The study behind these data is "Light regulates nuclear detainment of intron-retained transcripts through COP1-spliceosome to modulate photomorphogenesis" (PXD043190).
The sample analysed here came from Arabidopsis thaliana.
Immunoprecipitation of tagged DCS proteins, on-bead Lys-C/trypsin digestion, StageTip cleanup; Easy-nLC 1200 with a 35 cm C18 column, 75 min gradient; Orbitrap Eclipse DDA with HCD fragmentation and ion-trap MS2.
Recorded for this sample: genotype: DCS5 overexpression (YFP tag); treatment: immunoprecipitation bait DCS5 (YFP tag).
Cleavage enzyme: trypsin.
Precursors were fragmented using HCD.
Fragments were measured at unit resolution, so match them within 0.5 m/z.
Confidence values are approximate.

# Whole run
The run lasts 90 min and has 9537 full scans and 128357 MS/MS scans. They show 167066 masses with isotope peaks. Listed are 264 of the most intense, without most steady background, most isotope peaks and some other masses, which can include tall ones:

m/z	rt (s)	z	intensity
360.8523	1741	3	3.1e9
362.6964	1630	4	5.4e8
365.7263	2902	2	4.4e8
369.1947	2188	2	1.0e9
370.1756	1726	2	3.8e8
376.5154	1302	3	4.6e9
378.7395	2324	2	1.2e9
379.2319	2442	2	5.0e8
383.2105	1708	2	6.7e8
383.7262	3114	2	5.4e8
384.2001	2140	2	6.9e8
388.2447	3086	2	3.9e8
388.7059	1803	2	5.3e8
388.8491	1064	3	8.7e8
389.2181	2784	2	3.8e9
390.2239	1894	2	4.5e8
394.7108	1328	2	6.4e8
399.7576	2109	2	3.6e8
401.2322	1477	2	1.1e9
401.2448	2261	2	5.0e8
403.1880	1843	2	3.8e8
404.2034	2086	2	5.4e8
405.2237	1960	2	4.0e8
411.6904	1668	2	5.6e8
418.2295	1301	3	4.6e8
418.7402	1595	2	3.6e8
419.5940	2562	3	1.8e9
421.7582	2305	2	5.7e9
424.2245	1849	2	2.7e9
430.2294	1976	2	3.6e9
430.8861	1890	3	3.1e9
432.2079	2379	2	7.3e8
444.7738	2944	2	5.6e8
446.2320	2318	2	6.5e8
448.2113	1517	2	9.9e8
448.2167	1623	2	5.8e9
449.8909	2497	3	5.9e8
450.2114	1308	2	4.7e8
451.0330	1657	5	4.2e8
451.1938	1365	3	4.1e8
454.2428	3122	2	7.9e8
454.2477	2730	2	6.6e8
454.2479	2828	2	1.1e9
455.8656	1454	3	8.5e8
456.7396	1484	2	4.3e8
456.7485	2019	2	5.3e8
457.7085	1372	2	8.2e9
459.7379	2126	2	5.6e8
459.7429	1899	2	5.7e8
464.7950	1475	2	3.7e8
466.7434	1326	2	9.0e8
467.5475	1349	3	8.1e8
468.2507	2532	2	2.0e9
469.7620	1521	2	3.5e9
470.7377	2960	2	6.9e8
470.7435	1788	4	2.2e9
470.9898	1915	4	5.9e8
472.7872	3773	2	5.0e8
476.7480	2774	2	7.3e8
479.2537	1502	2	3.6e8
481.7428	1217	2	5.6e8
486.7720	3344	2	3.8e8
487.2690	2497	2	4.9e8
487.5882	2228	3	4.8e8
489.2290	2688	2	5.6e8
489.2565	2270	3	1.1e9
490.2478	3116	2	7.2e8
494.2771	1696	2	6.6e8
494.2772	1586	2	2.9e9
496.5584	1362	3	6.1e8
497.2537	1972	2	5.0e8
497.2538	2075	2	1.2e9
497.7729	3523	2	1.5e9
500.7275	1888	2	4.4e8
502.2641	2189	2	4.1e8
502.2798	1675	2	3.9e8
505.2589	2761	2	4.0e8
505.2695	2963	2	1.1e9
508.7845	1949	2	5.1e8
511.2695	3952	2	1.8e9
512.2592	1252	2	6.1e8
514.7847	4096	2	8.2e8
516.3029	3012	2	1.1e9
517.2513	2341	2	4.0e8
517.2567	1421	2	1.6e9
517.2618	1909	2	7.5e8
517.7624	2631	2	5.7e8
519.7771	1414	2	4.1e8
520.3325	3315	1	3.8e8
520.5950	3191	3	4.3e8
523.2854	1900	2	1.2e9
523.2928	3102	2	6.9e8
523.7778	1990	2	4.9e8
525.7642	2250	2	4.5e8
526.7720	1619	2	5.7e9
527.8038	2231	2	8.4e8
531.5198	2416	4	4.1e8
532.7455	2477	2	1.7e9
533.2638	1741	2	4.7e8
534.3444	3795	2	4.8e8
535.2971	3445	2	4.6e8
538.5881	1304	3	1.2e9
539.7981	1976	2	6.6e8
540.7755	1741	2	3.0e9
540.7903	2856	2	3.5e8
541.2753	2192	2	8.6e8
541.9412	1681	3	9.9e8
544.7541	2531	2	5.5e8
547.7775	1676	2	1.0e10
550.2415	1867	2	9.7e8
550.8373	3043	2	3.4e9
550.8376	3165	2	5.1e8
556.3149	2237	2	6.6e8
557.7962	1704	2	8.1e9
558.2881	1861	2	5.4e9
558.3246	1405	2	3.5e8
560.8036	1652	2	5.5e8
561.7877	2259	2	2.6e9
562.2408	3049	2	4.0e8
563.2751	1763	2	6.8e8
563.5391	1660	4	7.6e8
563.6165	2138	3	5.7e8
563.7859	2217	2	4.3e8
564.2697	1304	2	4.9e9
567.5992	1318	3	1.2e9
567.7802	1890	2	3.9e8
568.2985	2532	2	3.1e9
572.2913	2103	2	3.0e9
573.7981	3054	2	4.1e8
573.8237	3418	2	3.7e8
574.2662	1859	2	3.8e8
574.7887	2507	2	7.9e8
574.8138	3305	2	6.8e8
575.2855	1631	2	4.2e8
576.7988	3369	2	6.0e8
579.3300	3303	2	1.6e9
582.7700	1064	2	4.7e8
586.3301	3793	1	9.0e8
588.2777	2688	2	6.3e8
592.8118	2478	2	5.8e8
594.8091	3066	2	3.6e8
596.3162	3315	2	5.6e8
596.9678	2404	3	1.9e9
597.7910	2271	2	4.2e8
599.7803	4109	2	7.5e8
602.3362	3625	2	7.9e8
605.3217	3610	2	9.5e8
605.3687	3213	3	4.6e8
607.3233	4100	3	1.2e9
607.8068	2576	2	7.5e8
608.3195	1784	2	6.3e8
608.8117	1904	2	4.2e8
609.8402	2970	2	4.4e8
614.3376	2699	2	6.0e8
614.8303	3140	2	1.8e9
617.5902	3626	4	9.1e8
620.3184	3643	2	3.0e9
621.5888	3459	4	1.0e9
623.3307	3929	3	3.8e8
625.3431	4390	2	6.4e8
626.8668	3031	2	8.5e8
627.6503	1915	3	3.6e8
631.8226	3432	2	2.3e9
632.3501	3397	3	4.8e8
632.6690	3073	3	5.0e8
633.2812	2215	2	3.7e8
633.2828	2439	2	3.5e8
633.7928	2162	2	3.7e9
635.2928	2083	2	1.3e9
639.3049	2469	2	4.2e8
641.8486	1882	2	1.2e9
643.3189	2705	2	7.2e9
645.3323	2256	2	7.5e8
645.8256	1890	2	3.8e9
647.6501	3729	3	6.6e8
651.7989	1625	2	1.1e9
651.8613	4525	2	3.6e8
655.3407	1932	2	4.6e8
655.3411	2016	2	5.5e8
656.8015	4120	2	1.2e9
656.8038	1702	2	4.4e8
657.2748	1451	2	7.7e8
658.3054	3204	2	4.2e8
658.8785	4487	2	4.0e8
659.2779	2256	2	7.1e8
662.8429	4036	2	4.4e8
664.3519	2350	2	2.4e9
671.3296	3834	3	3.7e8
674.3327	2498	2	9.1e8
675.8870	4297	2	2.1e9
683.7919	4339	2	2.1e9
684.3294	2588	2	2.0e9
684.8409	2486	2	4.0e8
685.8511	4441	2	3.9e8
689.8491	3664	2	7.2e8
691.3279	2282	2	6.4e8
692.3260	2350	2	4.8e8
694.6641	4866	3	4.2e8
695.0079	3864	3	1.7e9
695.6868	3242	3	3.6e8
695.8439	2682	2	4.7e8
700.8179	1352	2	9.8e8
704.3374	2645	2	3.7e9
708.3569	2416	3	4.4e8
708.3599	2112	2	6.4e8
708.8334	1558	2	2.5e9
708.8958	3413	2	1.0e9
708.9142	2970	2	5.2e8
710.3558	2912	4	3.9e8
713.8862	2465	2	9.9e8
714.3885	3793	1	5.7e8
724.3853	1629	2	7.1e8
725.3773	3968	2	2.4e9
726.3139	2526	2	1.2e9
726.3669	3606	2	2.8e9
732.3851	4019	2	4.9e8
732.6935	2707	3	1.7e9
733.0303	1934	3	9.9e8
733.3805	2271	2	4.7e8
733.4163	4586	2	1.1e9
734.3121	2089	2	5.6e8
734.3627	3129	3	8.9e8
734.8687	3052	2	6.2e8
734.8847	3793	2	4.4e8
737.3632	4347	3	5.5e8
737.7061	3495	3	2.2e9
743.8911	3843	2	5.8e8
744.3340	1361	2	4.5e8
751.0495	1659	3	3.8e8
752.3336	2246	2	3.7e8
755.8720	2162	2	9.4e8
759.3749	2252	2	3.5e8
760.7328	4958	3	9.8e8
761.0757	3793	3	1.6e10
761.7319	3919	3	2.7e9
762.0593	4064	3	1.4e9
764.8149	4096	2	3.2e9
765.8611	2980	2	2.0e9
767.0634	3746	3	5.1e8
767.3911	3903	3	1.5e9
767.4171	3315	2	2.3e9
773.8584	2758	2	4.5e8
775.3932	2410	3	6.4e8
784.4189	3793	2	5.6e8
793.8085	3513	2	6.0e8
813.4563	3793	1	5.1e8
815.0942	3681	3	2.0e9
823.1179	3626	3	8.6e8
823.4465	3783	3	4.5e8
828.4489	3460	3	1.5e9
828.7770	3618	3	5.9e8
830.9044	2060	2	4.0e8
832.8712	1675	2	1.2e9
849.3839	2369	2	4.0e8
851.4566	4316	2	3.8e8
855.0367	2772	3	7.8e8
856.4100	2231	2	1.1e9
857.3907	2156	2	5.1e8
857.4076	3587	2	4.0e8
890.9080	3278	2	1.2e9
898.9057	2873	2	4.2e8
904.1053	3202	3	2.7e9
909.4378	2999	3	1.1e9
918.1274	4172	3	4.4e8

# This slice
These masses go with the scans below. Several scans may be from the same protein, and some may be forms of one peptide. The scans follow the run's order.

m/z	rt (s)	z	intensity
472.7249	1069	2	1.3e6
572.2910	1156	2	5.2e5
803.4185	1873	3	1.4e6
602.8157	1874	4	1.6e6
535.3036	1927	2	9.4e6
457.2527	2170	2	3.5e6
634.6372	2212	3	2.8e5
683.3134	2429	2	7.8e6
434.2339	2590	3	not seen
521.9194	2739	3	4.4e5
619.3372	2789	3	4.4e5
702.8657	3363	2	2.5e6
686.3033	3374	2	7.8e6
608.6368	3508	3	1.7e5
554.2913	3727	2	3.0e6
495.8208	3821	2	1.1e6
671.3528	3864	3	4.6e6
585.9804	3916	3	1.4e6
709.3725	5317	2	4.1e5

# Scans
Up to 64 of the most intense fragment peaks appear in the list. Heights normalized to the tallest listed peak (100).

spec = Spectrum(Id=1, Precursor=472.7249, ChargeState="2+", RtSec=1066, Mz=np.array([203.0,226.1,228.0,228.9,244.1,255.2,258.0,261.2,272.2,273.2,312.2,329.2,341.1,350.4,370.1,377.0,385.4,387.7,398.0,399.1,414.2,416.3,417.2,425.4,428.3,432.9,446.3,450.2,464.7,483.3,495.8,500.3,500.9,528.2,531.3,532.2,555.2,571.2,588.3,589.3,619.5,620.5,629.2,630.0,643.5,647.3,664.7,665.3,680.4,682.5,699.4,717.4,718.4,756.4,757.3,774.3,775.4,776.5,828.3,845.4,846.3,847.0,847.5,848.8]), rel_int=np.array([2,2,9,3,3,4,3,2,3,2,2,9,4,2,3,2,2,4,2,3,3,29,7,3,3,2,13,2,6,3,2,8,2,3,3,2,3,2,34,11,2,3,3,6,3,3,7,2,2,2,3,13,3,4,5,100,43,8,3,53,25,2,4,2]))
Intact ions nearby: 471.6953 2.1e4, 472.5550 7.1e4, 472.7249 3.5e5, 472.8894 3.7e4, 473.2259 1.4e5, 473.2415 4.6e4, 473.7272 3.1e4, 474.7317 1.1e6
Matched peaks: b3 = 228.0; y2-NH3 = 255.2; y2 = 272.2; y3-NH3 = 312.2; y3 = 329.2; b5 = 414.2; y4 = 416.3; y4+i = 417.2; y5 = 531.3; y6 = 588.3; y6+i = 589.3; y7-H2O = 699.4; y7 = 717.4; y7+i = 718.4; y8-H2O = 756.4; y8 = 774.3; y8+i = 775.4; y9 = 845.4; y9+i = 846.3
Peptide call: VAGEGDSGPR
Assignment confidence: 99%
Protein: Uncharacterized protein (At1g80030, A0A654EVN8)

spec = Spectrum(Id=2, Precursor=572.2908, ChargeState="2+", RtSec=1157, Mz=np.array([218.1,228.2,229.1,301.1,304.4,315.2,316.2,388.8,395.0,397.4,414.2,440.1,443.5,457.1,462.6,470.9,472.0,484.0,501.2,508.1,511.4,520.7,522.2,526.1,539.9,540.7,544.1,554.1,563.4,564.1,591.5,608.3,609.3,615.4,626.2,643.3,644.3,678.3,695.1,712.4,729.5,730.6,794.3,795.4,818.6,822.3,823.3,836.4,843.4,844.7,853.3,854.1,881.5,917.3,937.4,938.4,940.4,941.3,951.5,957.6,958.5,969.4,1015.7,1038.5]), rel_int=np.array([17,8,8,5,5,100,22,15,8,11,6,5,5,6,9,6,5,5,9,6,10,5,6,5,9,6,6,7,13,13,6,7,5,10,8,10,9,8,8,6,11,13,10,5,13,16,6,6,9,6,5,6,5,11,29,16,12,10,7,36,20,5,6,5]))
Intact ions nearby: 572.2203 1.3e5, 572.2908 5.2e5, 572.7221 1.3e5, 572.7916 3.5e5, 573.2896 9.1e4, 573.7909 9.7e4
Matched peaks: y2 = 218.1; b3 = 301.1; y3 = 315.2; y4 = 414.2; y5 = 501.2; b5-H2O = 511.4; precursor-H2O(2+) = 563.4; precursor-NH3(2+) = 564.1; y6 = 615.4; b6-NH3 = 626.2; b6 = 643.3; y7 = 729.5; y8 = 843.4; y9-NH3 = 940.4; y9 = 957.6; y9+i = 958.5; y10-H2O = 1038.5
Peptide call: SVNNNNSVPAK
Assignment confidence: 99%
Protein: CBS domain-containing protein CBSX2, chloroplastic (CBSX2, Q9C5D0)

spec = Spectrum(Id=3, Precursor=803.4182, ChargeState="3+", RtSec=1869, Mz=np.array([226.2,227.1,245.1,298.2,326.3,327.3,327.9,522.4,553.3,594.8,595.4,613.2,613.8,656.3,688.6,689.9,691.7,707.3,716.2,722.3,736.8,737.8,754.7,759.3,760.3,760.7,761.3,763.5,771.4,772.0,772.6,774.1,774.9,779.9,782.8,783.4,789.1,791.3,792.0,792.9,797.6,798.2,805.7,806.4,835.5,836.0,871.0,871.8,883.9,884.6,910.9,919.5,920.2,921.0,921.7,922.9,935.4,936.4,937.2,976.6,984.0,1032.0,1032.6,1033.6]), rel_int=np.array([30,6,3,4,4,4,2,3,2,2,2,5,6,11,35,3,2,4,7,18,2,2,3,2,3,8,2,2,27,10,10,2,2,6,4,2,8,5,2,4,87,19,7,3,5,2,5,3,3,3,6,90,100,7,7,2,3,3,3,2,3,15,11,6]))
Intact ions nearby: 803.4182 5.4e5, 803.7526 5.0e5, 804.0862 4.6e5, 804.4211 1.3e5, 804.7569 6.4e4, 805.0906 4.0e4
Matched peaks: b2 = 245.1; y13(2+) = 594.8; y21(3+) = 656.3; y22(3+) = 688.6; b7-NH3 or y23(3+) = 722.3; y17(2+) = 771.4; precursor-H2O(3+) = 797.6; y18(2+) = 835.5; y19(2+) = 871.0; y20(2+) = 919.5; y11 = 935.4; y22(2+) = 1032.0
Peptide call: EDTPKPAQPGQAPRPAGGAPAAPRA
Assignment confidence: 90%
Protein: Small ribosomal subunit protein eS26x (RPS26C, Q9LYK9)

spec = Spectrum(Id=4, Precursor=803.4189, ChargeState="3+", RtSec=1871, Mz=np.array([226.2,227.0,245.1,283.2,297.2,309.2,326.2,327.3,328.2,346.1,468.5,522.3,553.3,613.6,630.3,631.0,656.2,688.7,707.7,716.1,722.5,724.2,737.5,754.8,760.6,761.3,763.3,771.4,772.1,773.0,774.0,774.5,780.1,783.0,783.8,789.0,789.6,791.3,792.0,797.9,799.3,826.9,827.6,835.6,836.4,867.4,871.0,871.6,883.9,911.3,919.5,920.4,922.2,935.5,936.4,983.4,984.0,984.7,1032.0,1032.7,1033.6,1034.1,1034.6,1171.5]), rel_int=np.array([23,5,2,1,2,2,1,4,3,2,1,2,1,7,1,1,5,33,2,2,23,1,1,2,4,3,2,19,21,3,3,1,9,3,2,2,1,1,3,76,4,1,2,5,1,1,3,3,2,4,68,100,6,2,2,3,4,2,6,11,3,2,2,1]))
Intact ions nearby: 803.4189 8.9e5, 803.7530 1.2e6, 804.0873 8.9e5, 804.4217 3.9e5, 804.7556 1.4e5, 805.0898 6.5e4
The same precursor as scan 3 and at about the same time. Recurring here: scan 3's y11, y17(2+), y18(2+), y19(2+), y20(2+), y21(3+), y22(2+) and y22(3+).
Matched peaks: y7(2+) = 327.3; y20(3+) = 613.6; y21(3+) = 656.2; y22(3+) = 688.7; y24(3+) = 760.6; y17(2+) = 771.4; precursor-H2O(3+) = 797.9; y18(2+) = 835.6; y19(2+) = 871.0; y20(2+) = 919.5; y11 = 935.5; y11+i = 936.4; y22(2+) = 1032.0
Peptide call: EDTPKPAQPGQAPRPAGGAPAAPRA
Assignment confidence: 99%
Protein: Small ribosomal subunit protein eS26x (RPS26C, Q9LYK9)

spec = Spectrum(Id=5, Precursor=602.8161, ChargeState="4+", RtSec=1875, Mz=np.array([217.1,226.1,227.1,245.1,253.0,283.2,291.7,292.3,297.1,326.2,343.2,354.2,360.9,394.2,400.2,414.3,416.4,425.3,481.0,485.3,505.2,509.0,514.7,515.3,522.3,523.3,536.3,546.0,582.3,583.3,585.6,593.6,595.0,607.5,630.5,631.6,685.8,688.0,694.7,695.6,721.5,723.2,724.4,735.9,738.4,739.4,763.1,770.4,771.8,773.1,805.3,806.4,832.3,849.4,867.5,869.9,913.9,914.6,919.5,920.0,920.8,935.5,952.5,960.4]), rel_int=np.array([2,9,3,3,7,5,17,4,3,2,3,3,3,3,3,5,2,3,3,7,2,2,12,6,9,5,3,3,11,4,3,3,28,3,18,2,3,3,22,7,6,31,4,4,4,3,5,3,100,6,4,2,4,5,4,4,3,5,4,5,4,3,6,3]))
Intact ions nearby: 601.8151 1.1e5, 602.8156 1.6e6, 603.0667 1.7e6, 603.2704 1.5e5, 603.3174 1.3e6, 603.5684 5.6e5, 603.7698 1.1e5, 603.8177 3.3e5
The same neutral mass as scan 3, at another charge and at about the same time. Shared peaks include scan 3's b2, y11, y13(2+) and y17(2+).
Matched peaks: a2 = 217.1; b2 = 245.1; y6(2+) = 291.7; y3 = 343.2; y4 = 414.3; y5 = 485.3; y17(3+) = 514.7; y6 = 582.3; y6+i = 583.3; y13(2+) = 595.0; y14(2+) = 630.5; y15(2+) = 694.7; y16(2+) = 723.2; y17(2+) = 771.8; b8 = 867.5; y11 = 935.5
Peptide call: EDTPKPAQPGQAPRPAGGAPAAPRA
Assignment confidence: 99%
Protein: Small ribosomal subunit protein eS26x (RPS26C, Q9LYK9)

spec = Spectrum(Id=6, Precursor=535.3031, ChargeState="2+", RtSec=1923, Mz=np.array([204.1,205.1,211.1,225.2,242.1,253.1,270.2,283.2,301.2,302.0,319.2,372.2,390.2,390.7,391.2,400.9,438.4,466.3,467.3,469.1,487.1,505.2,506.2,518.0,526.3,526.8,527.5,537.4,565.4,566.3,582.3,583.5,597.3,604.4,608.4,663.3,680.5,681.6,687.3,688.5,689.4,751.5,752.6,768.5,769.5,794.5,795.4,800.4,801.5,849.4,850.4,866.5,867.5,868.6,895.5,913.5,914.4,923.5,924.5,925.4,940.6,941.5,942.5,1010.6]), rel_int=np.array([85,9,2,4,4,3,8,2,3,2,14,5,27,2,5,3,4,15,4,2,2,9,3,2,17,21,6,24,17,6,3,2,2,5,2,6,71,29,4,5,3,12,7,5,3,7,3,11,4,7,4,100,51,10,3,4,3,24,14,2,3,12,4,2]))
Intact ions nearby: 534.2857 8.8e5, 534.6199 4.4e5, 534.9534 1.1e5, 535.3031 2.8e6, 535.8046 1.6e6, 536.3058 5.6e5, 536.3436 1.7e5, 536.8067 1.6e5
Matched peaks: y2 = 204.1; a2 = 242.1; b2 = 270.2; y3-H2O = 301.2; y3 = 319.2; y4-H2O = 372.2; y4 = 390.2; a4 = 438.4; b4 = 466.3; b4+i = 467.3; y5-H2O = 487.1; y5 = 505.2; y5+i = 506.2; precursor-H2O(2+) = 526.3; a5 = 537.4; b5 = 565.4; b5+i = 566.3; y6 = 604.4; b6-NH3 = 663.3; b6 = 680.5; b6+i = 681.6; b7 = 751.5; b7+i = 752.6; y8 = 800.4; y8+i = 801.5; b8-NH3 = 849.4; b8-NH3+i = 850.4; b8 = 866.5; b8+i = 867.5; y9 = 913.5; y9+i = 914.4; b9 = 923.5; b9+i = 924.5
Peptide call: RLPVVDADGK
Assignment confidence: 99%
Protein: CBS domain-containing protein CBSX2, chloroplastic (CBSX2, Q9C5D0)

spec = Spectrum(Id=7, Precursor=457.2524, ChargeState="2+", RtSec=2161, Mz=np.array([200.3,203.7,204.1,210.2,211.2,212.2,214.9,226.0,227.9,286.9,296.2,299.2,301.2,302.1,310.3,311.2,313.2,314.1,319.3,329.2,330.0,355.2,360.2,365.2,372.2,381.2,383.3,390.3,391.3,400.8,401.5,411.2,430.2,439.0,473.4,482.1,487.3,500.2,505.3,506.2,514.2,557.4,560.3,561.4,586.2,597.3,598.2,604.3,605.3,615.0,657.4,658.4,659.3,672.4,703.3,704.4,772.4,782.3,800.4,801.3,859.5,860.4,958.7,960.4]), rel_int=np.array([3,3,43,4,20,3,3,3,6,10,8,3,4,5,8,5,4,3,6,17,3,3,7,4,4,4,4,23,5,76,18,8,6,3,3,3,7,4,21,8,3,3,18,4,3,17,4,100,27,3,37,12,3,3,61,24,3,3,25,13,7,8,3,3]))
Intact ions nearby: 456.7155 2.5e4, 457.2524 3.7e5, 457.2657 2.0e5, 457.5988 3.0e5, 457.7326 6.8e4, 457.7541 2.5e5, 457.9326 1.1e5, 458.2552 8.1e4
Compared with scan 6, this peptide measures about 156.10 Da lighter. Recurring here: scan 6's y2, y3, y4, y5, y6 and y8. Moved by the same mass: that scan's b4 to 310.3 (b3 here).
Matched peaks: y2 = 204.1; b2 = 211.2; y3-H2O = 301.2; y3-NH3 = 302.1; b3 = 310.3; y3 = 319.3; y4-H2O = 372.2; y4 = 390.3; y8(2+) = 400.8; y5-H2O = 487.3; y5 = 505.3; y5+i = 506.2; y6-H2O = 586.2; y6 = 604.3; y6+i = 605.3; y7 = 703.3; y7+i = 704.4; y8 = 800.4; y8+i = 801.3
Peptide call: LPVVDADGK
Assignment confidence: 99%
Protein: CBS domain-containing protein CBSX2, chloroplastic (CBSX2, Q9C5D0)

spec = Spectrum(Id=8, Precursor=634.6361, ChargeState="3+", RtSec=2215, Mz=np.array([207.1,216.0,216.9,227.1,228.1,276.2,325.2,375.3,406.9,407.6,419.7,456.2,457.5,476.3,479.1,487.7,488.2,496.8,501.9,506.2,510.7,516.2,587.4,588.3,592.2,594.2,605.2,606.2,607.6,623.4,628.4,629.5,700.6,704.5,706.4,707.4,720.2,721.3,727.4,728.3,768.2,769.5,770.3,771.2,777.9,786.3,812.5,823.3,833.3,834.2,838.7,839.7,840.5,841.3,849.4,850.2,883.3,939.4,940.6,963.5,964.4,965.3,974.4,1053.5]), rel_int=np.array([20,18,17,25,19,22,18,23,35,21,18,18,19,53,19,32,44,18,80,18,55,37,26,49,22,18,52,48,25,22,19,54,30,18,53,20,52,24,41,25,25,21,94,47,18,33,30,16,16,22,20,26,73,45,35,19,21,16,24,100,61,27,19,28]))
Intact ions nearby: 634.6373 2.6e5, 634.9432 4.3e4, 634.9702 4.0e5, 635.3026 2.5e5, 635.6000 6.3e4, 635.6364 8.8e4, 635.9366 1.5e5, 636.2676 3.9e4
Matched peaks: b2 = 216.0; y2 = 276.2; y3 = 375.3; y4 = 476.3; b4 = 516.2; y5-H2O = 587.4; y10(2+) = 588.3; b10(2+) = 592.2; y5 = 605.2; y6 = 720.2; y6+i = 721.3; b6 = 727.4; b6+i = 728.3; b7 = 840.5; b7+i = 841.3; y7 = 849.4; y7+i = 850.2; b8 = 939.4; y8 = 963.5; y8+i = 964.4; b9 = 1053.5
Peptide call: SQYHPNLVNEDETVTR
Assignment confidence: 99%
Protein: U-box domain-containing protein 9 (PUB9, Q9SRT0)

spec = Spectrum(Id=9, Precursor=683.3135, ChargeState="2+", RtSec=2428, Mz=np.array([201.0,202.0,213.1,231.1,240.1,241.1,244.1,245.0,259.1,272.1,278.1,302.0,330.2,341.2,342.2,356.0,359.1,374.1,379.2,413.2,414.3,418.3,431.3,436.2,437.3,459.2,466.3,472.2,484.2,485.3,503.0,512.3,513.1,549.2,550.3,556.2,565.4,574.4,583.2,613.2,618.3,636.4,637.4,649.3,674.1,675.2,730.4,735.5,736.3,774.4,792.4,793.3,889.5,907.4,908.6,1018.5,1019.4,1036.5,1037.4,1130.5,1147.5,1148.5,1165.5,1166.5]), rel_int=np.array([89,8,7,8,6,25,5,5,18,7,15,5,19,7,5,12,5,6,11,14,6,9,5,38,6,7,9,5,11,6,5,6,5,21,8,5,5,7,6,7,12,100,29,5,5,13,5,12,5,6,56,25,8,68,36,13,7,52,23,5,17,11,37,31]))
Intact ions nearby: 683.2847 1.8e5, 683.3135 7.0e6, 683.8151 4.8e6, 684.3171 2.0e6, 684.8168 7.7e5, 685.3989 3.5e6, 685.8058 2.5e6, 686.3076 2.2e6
Matched peaks: b2 = 201.0; y2 = 278.1; a3 = 302.0; b3 = 330.2; y3 = 379.2; y4-H2O = 418.3; a4 = 431.3; y4 = 436.2; y4+i = 437.3; b4 = 459.2; y5 = 549.2; y5+i = 550.3; b5-H2O = 556.2; y11(2+) = 583.2; b6-H2O = 613.2; y6-H2O = 618.3; y6 = 636.4; y6+i = 637.4; b7 = 730.4; y7 = 735.5; y7+i = 736.3; y8-H2O = 774.4; y8 = 792.4; y8+i = 793.3; y9-H2O = 889.5; y9 = 907.4; y9+i = 908.6; y10-H2O = 1018.5; y10 = 1036.5; y10+i = 1037.4; y11-H2O = 1147.5; y11 = 1165.5; y11+i = 1166.5
Peptide call: AEEEDGVSLGTMK
Assignment confidence: 99%
Protein: Uncharacterized protein At2g36145 (At2g36145, Q67XT7)

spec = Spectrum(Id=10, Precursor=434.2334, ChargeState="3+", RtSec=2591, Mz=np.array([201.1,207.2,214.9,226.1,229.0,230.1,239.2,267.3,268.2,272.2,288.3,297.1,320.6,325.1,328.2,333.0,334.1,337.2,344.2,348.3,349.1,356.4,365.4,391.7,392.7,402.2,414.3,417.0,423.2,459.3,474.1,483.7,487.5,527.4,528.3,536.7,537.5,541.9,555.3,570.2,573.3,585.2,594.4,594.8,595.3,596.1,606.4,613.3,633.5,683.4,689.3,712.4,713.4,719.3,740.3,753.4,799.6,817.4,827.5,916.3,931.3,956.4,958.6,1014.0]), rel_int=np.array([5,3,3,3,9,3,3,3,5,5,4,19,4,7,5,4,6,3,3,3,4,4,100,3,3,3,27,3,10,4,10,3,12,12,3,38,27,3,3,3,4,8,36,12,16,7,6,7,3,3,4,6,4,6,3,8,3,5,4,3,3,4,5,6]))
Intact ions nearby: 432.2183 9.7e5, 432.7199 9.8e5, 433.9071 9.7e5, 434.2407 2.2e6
Matched peaks: a2 = 201.1; b2 = 229.0; b3 = 328.2; y6(2+) = 365.4; b7(2+) = 414.3; y7(2+) = 423.2; y4 = 474.1; y8(2+) = 487.5; y9(2+) = 536.7; y10-H2O(2+) = 585.2; y10(2+) = 594.4
Peptide call: LDVEDVRGIER
Assignment confidence: 99%
Protein: Uncharacterized protein (At1g80030, A0A654EVN8)

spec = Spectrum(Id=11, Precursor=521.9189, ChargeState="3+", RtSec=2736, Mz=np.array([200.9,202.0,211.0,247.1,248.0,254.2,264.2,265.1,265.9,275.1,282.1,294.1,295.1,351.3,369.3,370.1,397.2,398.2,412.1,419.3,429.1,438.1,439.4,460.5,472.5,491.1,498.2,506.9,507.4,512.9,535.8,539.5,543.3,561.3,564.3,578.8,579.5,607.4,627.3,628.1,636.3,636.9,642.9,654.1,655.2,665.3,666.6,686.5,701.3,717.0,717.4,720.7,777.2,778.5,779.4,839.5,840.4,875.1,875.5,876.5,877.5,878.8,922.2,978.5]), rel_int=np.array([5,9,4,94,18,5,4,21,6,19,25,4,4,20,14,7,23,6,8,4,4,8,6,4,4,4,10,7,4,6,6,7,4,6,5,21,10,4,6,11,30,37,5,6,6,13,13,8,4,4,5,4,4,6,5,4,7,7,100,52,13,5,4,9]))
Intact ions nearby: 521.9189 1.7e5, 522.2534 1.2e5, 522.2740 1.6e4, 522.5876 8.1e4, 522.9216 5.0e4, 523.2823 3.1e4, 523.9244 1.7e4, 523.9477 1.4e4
Matched peaks: a2 = 265.1; b2-H2O = 275.1; y2 = 294.1; y3 = 351.3; y9(2+) = 438.1; y10(2+) = 506.9; y12(2+) = 578.8; b12(2+) = 607.4; y13(2+) or b13(2+) = 636.3; y7 = 665.3; y8 = 778.5; y9 = 875.5; y9+i = 876.5
Peptide call: EYDSGHPLGSGIGFK
Assignment confidence: 99%
Protein: Bifunctional dTDP-4-dehydrorhamnose 3,5-epimerase/dTDP-4-dehydrorhamnose reductase (NRS/ER, Q9LQ04)

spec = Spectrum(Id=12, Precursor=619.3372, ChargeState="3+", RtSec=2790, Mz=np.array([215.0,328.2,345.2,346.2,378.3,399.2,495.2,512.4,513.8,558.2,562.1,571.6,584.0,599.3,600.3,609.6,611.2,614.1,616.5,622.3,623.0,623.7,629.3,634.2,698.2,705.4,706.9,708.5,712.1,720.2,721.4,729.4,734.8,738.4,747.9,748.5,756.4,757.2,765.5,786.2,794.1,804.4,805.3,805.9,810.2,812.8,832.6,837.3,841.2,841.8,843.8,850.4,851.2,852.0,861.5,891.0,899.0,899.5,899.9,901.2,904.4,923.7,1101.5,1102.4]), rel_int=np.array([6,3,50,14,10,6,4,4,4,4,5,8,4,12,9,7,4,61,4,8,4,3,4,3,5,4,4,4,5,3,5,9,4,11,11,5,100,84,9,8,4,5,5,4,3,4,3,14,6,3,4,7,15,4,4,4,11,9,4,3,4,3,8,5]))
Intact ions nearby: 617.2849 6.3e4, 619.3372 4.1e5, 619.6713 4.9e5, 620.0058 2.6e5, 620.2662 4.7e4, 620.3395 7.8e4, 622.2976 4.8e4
Matched peaks: y3-NH3 = 328.2; y3 = 345.2; b6(2+) = 378.3; b3 = 399.2; b4 = 512.4; b5 = 599.3; y12(2+) = 629.3; y14(2+) = 729.4; b6-NH3 = 738.4; b14(2+) = 756.4; y15(2+) = 794.1; y8 = 804.4; y9-H2O = 899.5; y11 = 1101.5; y11+i = 1102.4
Peptide call: RLEISRPSLADASDIGR
Assignment confidence: 99%
Protein: hypothetical protein (AT9943_LOCUS22923, A0A7G2FIF1)

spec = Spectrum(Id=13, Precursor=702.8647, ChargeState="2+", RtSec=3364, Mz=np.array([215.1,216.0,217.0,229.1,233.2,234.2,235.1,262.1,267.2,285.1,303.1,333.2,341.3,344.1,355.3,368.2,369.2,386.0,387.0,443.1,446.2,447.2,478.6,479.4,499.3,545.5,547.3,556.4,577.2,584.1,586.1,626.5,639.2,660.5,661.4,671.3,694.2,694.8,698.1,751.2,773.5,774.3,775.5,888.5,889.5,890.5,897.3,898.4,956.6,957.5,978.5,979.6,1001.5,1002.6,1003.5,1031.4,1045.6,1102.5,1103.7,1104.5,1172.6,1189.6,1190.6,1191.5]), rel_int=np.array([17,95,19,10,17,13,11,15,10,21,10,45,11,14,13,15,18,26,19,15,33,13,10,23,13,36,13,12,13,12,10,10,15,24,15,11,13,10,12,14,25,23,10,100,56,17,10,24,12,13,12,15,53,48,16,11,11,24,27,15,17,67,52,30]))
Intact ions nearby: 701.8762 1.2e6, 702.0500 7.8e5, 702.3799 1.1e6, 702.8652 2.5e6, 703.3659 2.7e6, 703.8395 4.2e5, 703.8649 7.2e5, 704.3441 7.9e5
Matched peaks: b2 = 216.0; b3-H2O = 285.1; b3 = 303.1; y3 = 333.2; y4 = 446.2; y4+i = 447.2; b5-H2O = 499.3; y5 = 545.5; y6 = 660.5; y7 = 773.5; y8 = 888.5; y8+i = 889.5; y9 = 1001.5; y10 = 1102.5; y11-NH3 = 1172.6; y11 = 1189.6; y11+i = 1190.6
Peptide call: NTSTIDLDVIGEK
Assignment confidence: 99%
Protein: Peroxisomal fatty acid beta-oxidation multifunctional protein AIM1 (AIM1, Q9ZPI6)

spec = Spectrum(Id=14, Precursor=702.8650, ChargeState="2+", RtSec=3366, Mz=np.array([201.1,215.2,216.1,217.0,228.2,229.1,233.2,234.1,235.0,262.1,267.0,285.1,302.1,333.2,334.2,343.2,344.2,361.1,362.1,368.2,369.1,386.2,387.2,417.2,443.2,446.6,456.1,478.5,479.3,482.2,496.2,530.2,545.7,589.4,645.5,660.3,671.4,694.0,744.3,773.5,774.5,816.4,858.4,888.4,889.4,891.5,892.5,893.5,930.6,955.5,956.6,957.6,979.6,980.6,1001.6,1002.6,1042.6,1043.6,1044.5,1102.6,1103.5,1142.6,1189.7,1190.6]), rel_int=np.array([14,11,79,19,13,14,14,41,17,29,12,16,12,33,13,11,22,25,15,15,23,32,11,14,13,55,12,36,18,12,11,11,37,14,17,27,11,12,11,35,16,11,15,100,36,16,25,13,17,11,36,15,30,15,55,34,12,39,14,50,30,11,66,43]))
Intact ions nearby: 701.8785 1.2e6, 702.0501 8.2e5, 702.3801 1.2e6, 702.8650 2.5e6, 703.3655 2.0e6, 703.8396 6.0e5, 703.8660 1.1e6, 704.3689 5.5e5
Same precursor as scan 13 and at about the same time. Recurring here: scan 13's b2, y3, y6, y7, y8, y9, y10 and y11.
Matched peaks: b2 = 216.1; b3-H2O = 285.1; y3 = 333.2; b4-H2O = 386.2; y6 = 660.3; precursor-H2O(2+) = 694.0; y7 = 773.5; y7+i = 774.5; y8 = 888.4; y8+i = 889.4; y9 = 1001.6; y9+i = 1002.6; y10 = 1102.6; y10+i = 1103.5; y11 = 1189.7; y11+i = 1190.6
Peptide call: NTSTIDLDVIGEK
Assignment confidence: 99%
Protein: Peroxisomal fatty acid beta-oxidation multifunctional protein AIM1 (AIM1, Q9ZPI6)

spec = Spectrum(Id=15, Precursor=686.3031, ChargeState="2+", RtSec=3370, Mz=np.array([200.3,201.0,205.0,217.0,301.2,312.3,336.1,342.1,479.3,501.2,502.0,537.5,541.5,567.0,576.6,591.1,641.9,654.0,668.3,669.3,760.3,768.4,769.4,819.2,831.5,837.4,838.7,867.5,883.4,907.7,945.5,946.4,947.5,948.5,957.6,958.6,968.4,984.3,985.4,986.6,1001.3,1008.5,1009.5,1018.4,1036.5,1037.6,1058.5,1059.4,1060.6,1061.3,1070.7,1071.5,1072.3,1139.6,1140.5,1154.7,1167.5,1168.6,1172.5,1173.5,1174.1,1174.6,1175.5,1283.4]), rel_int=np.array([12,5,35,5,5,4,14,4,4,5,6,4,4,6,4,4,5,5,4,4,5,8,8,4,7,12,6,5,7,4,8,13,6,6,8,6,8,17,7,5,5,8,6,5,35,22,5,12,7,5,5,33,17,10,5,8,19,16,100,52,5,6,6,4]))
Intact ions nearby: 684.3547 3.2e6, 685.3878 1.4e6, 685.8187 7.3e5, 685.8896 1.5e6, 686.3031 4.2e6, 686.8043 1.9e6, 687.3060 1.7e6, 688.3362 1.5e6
Matched peaks: nothing assigned
Peptide call: unidentified

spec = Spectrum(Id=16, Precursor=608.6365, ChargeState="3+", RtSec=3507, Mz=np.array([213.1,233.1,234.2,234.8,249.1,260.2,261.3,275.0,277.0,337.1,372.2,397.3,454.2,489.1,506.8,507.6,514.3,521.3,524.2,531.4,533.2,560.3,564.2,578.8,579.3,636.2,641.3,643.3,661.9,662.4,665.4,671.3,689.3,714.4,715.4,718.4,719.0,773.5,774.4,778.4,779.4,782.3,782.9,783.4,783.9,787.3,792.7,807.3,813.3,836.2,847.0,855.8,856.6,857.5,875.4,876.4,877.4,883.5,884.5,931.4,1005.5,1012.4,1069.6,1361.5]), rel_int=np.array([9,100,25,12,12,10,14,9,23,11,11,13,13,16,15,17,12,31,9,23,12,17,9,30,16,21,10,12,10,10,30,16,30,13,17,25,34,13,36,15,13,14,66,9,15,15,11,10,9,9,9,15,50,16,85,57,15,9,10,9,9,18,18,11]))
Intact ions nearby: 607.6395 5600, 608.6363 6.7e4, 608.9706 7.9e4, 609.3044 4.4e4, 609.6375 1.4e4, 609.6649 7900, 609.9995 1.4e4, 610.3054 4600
Against scan 11, the neutral mass is about 260.15 Da heavier. Recurring here: scan 11's y7, y8, y9, y10(2+) and y12(2+).
Matched peaks: a2 = 233.1; y5(2+) or b2 = 261.3; b3-H2O = 372.2; y10(2+) = 506.8; y5 = 521.3; y12(2+) = 578.8; y13(2+) = 636.2; b12-H2O(2+) = 643.3; y7 = 665.4; y15-H2O(2+) = 773.5; y8 = 778.4; y15(2+) = 782.3; y16-H2O(2+) = 847.0; y16(2+) = 855.8; y9 = 875.4; y9+i = 876.4; b8-H2O = 931.4; y11 = 1069.6
Peptide call: IFEYDSGHPLGSGIGFK
Assignment confidence: 99%
Protein: Bifunctional dTDP-4-dehydrorhamnose 3,5-epimerase/dTDP-4-dehydrorhamnose reductase (NRS/ER, Q9LQ04)

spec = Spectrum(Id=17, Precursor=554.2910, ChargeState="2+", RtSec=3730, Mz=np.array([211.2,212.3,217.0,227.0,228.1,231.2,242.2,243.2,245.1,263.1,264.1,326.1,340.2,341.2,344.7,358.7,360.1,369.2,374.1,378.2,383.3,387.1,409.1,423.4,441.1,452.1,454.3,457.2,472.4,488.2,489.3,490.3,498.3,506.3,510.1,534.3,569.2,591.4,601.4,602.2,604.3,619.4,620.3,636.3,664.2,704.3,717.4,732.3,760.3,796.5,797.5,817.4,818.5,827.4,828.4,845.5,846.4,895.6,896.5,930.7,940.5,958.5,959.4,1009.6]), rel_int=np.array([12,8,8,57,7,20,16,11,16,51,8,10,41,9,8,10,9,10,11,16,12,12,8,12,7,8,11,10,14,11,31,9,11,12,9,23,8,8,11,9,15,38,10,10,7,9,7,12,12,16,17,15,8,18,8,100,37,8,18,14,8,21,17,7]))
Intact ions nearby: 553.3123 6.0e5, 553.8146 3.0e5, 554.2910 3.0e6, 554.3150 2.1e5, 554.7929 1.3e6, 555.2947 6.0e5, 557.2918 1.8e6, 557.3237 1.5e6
Matched peaks: b2 = 242.2; y2 = 263.1; b3-NH3 = 326.1; b4-H2O = 454.3; b4 = 472.4; y4 = 489.3; y4+i = 490.3; a5 = 591.4; b5-H2O = 601.4; b5 = 619.4; b5+i = 620.3; y5 = 636.3; b7-H2O = 827.4; b7 = 845.5; b7+i = 846.4; b8-H2O = 940.5; b8 = 958.5
Peptide call: LKTEFPELM
Assignment confidence: 99%
Protein: Bifunctional dTDP-4-dehydrorhamnose 3,5-epimerase/dTDP-4-dehydrorhamnose reductase (NRS/ER, Q9LQ04)

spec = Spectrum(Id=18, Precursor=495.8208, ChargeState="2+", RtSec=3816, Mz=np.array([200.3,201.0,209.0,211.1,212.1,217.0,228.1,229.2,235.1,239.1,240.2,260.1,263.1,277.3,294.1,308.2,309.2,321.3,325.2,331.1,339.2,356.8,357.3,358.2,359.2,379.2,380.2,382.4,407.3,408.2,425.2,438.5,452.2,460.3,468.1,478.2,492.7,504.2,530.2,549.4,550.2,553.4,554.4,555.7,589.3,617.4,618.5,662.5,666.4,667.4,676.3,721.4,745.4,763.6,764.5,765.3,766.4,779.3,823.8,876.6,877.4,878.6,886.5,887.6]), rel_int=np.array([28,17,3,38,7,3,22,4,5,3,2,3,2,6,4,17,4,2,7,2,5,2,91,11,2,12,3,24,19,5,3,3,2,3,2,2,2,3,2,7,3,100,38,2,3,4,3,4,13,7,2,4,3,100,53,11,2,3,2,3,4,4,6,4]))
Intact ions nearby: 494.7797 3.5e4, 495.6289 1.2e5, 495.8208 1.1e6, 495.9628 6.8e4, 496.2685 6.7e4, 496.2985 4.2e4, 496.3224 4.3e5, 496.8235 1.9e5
Matched peaks: b2-NH3 = 211.1; b2 = 228.1; b3-NH3 = 308.2; b3 = 325.2; y3-H2O = 339.2; y3 = 357.3; y3+i = 358.2; y7(2+) = 382.4; y5 = 553.4; y5+i = 554.4; b6-NH3 = 617.4; y6 = 666.4; y6+i = 667.4; y7 = 763.6; y7+i = 764.5; y8 = 876.6
Peptide call: NLPLPVPLK
Assignment confidence: 99%
Protein: Uncharacterized protein At2g36145 (At2g36145, Q67XT7)

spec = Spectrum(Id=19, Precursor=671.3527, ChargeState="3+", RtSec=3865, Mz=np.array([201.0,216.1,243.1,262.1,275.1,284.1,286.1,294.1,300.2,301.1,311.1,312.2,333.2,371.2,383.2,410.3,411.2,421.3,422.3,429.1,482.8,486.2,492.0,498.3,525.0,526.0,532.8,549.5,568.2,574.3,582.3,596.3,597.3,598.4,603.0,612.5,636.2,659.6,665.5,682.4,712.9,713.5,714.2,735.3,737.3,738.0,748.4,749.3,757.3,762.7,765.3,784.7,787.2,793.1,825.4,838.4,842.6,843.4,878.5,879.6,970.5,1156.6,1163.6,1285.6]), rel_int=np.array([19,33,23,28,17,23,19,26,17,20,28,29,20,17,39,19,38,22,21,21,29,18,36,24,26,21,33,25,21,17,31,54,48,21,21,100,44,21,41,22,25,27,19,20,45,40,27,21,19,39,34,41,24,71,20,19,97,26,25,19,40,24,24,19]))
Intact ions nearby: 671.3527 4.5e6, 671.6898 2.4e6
Matched peaks: b2 = 216.1; y3 = 275.1; a3 = 301.1; b3-H2O = 311.1; b3-NH3 = 312.2; b4-H2O = 410.3; b4-NH3 = 411.2; y9(2+) = 486.2; b6-H2O = 596.3; precursor-H2O(3+) = 665.5; b14-H2O(2+) = 737.3; y14(2+) = 757.3; y15(2+) = 793.1; y8-NH3 = 825.4; b8-H2O = 838.4; y16(2+) or y8 = 842.6; y9 = 970.5; y11 = 1156.6; y12 = 1285.6
Peptide call: QSIVADIESVKPSHVFNAA
Assignment confidence: 99%
Protein: Bifunctional dTDP-4-dehydrorhamnose 3,5-epimerase/dTDP-4-dehydrorhamnose reductase (NRS/ER, Q9LQ04)

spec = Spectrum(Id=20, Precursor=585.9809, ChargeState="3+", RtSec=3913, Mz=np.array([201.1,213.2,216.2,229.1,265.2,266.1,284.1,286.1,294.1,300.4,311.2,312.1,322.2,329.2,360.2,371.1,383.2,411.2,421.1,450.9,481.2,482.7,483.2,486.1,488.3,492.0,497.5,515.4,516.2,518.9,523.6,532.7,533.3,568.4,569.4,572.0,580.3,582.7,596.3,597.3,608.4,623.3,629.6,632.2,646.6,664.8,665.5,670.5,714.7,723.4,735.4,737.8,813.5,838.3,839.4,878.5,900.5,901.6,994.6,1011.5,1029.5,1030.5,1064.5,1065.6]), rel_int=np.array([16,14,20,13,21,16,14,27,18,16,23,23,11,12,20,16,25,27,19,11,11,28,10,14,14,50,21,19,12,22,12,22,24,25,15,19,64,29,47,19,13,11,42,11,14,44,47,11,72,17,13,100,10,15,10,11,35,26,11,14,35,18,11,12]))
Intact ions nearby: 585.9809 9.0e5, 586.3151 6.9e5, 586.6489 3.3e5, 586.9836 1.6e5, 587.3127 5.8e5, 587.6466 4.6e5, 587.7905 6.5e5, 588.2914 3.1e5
Relative to scan 19, this peptide measures about 256.12 Da lighter. Shared peaks include scan 19's b2. Moved by the same mass, divided by the ion's charge: that scan's y11 to 900.5 (y8 here), y12 to 1029.5 (y9 here), y14(2+) to 629.6 (y11(2+) here), y15(2+) to 664.8 (y12(2+) here).
Matched peaks: b2 = 216.2; y2 = 265.2; b3-H2O = 311.2; b3 = 329.2; y8(2+) = 450.9; y9(2+) = 515.4; y5-H2O = 568.4; y10(2+) = 572.0; precursor-H2O(3+) = 580.3; b6-H2O = 596.3; y11(2+) = 629.6; y12(2+) = 664.8; y13(2+) = 714.7; y7 = 813.5; y8 = 900.5; y8+i = 901.6; y9 = 1029.5; y9+i = 1030.5
Peptide call: QSIVADIESVKPSHVF
Assignment confidence: 99%
Protein: Bifunctional dTDP-4-dehydrorhamnose 3,5-epimerase/dTDP-4-dehydrorhamnose reductase (NRS/ER, Q9LQ04)

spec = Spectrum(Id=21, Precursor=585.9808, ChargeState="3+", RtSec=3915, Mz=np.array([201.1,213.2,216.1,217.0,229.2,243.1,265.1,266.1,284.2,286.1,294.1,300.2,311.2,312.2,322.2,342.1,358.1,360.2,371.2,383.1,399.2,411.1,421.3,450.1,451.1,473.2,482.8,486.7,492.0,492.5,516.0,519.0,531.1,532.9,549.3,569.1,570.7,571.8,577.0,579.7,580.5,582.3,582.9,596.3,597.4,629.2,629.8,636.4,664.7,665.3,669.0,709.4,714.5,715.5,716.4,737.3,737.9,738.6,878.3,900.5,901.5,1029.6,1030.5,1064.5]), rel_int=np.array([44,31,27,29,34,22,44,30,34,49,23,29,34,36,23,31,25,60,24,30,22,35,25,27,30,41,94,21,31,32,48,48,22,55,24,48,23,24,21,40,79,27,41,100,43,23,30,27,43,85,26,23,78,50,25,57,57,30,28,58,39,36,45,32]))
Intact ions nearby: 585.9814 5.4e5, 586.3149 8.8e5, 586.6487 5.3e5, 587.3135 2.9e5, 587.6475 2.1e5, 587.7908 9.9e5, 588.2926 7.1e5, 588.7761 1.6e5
The same precursor as scan 20 and at about the same time. The peaks in common include scan 20's b2, y2, y8, y8(2+), y9, y10(2+), y11(2+) and y12(2+).
Matched peaks: b2 = 216.1; y2 = 265.1; y8(2+) = 451.1; b15(3+) = 531.1; y10(2+) = 571.8; b11-H2O(2+) = 577.0; y11(2+) = 629.8; y12(2+) = 665.3; b13-H2O(2+) = 669.0; b7-H2O = 709.4; y6 or y13(2+) = 714.5; y8 = 900.5; y8+i = 901.5; y9 = 1029.6
Peptide call: QSIVADIESVKPSHVF
Assignment confidence: 99%
Protein: Bifunctional dTDP-4-dehydrorhamnose 3,5-epimerase/dTDP-4-dehydrorhamnose reductase (NRS/ER, Q9LQ04)

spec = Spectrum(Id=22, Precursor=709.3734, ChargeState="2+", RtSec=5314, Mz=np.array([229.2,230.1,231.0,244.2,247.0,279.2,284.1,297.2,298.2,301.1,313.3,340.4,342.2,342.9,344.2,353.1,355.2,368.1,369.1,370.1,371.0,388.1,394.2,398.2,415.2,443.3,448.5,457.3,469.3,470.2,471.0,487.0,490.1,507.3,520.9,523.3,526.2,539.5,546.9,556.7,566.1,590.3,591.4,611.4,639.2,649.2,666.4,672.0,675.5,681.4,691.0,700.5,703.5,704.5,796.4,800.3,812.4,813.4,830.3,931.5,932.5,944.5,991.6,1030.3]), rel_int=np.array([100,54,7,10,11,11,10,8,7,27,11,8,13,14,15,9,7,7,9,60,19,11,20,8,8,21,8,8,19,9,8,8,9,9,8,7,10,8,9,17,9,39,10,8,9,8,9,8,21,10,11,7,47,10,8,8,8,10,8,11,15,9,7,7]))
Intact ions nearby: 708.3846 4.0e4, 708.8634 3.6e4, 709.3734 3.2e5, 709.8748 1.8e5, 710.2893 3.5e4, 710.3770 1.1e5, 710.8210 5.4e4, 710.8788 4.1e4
Matched peaks: y2 = 229.2; b3-NH3 = 284.1; b3 = 301.1; y3 = 342.2; b4-H2O = 370.1; b4-H2O+i = 371.0; b4 = 388.1; b5-H2O = 469.3; b7-NH3 = 666.4; precursor-H2O(2+) = 700.5; b8-H2O = 812.4; b8-NH3 = 813.4; b8 = 830.3; y8 = 931.5
Peptide call: NDASVPVFVM(+15.99)LPL
Assignment confidence: 99%
Protein: Beta-amylase 3, chloroplastic (BAM3, O23553)

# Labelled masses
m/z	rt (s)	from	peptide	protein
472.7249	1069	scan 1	VAGEGDSGPR	Uncharacterized protein (A0A654EVN8)
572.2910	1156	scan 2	SVNNNNSVPAK	CBSX2
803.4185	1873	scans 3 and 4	EDTPKPAQPGQAPRPAGGAPAAPRA	RPS26C
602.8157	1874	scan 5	EDTPKPAQPGQAPRPAGGAPAAPRA	RPS26C
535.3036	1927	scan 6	RLPVVDADGK	CBSX2
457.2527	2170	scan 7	LPVVDADGK	CBSX2
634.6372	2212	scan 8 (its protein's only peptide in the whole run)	SQYHPNLVNEDETVTR	PUB9 (rests on one peptide)
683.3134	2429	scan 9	AEEEDGVSLGTMK	Uncharacterized protein At2g36145 (Q67XT7)
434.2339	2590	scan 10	LDVEDVRGIER	Uncharacterized protein (A0A654EVN8)
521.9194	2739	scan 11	EYDSGHPLGSGIGFK	NRS/ER
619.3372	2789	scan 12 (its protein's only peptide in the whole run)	RLEISRPSLADASDIGR	hypothetical protein (A0A7G2FIF1) (rests on one peptide)
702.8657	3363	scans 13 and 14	NTSTIDLDVIGEK	AIM1
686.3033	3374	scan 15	unknown	-
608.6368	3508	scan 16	IFEYDSGHPLGSGIGFK	NRS/ER
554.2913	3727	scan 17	LKTEFPELM	NRS/ER
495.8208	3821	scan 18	NLPLPVPLK	Uncharacterized protein At2g36145 (Q67XT7)
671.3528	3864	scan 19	QSIVADIESVKPSHVFNAA	NRS/ER
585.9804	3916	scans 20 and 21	QSIVADIESVKPSHVF	NRS/ER
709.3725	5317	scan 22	NDASVPVFVM(+15.99)LPL	BAM3

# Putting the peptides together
- Scans 1 and 10: 2 peptides of Uncharacterized protein (At1g80030, A0A654EVN8). These scans cover residues 310-319 and 330-340 of its 500 residues.
- Scans 2, 6 and 7: 3 peptides of CBS domain-containing protein CBSX2, chloroplastic (CBSX2, Q9C5D0). These scans cover residues 63-73 and 204-213 of its 238 residues.
- Scans 9 and 18: 2 peptides of Uncharacterized protein At2g36145 (At2g36145, Q67XT7). These scans cover residues 65-77 and 103-111 of its 189 residues.
- Scans 11, 16, 17, 19, 20 and 21: 5 peptides of Bifunctional dTDP-4-dehydrorhamnose 3,5-epimerase/dTDP-4-dehydrorhamnose reductase (NRS/ER, Q9LQ04). These scans cover residues 50-68, 116-132 and 272-280 of its 301 residues.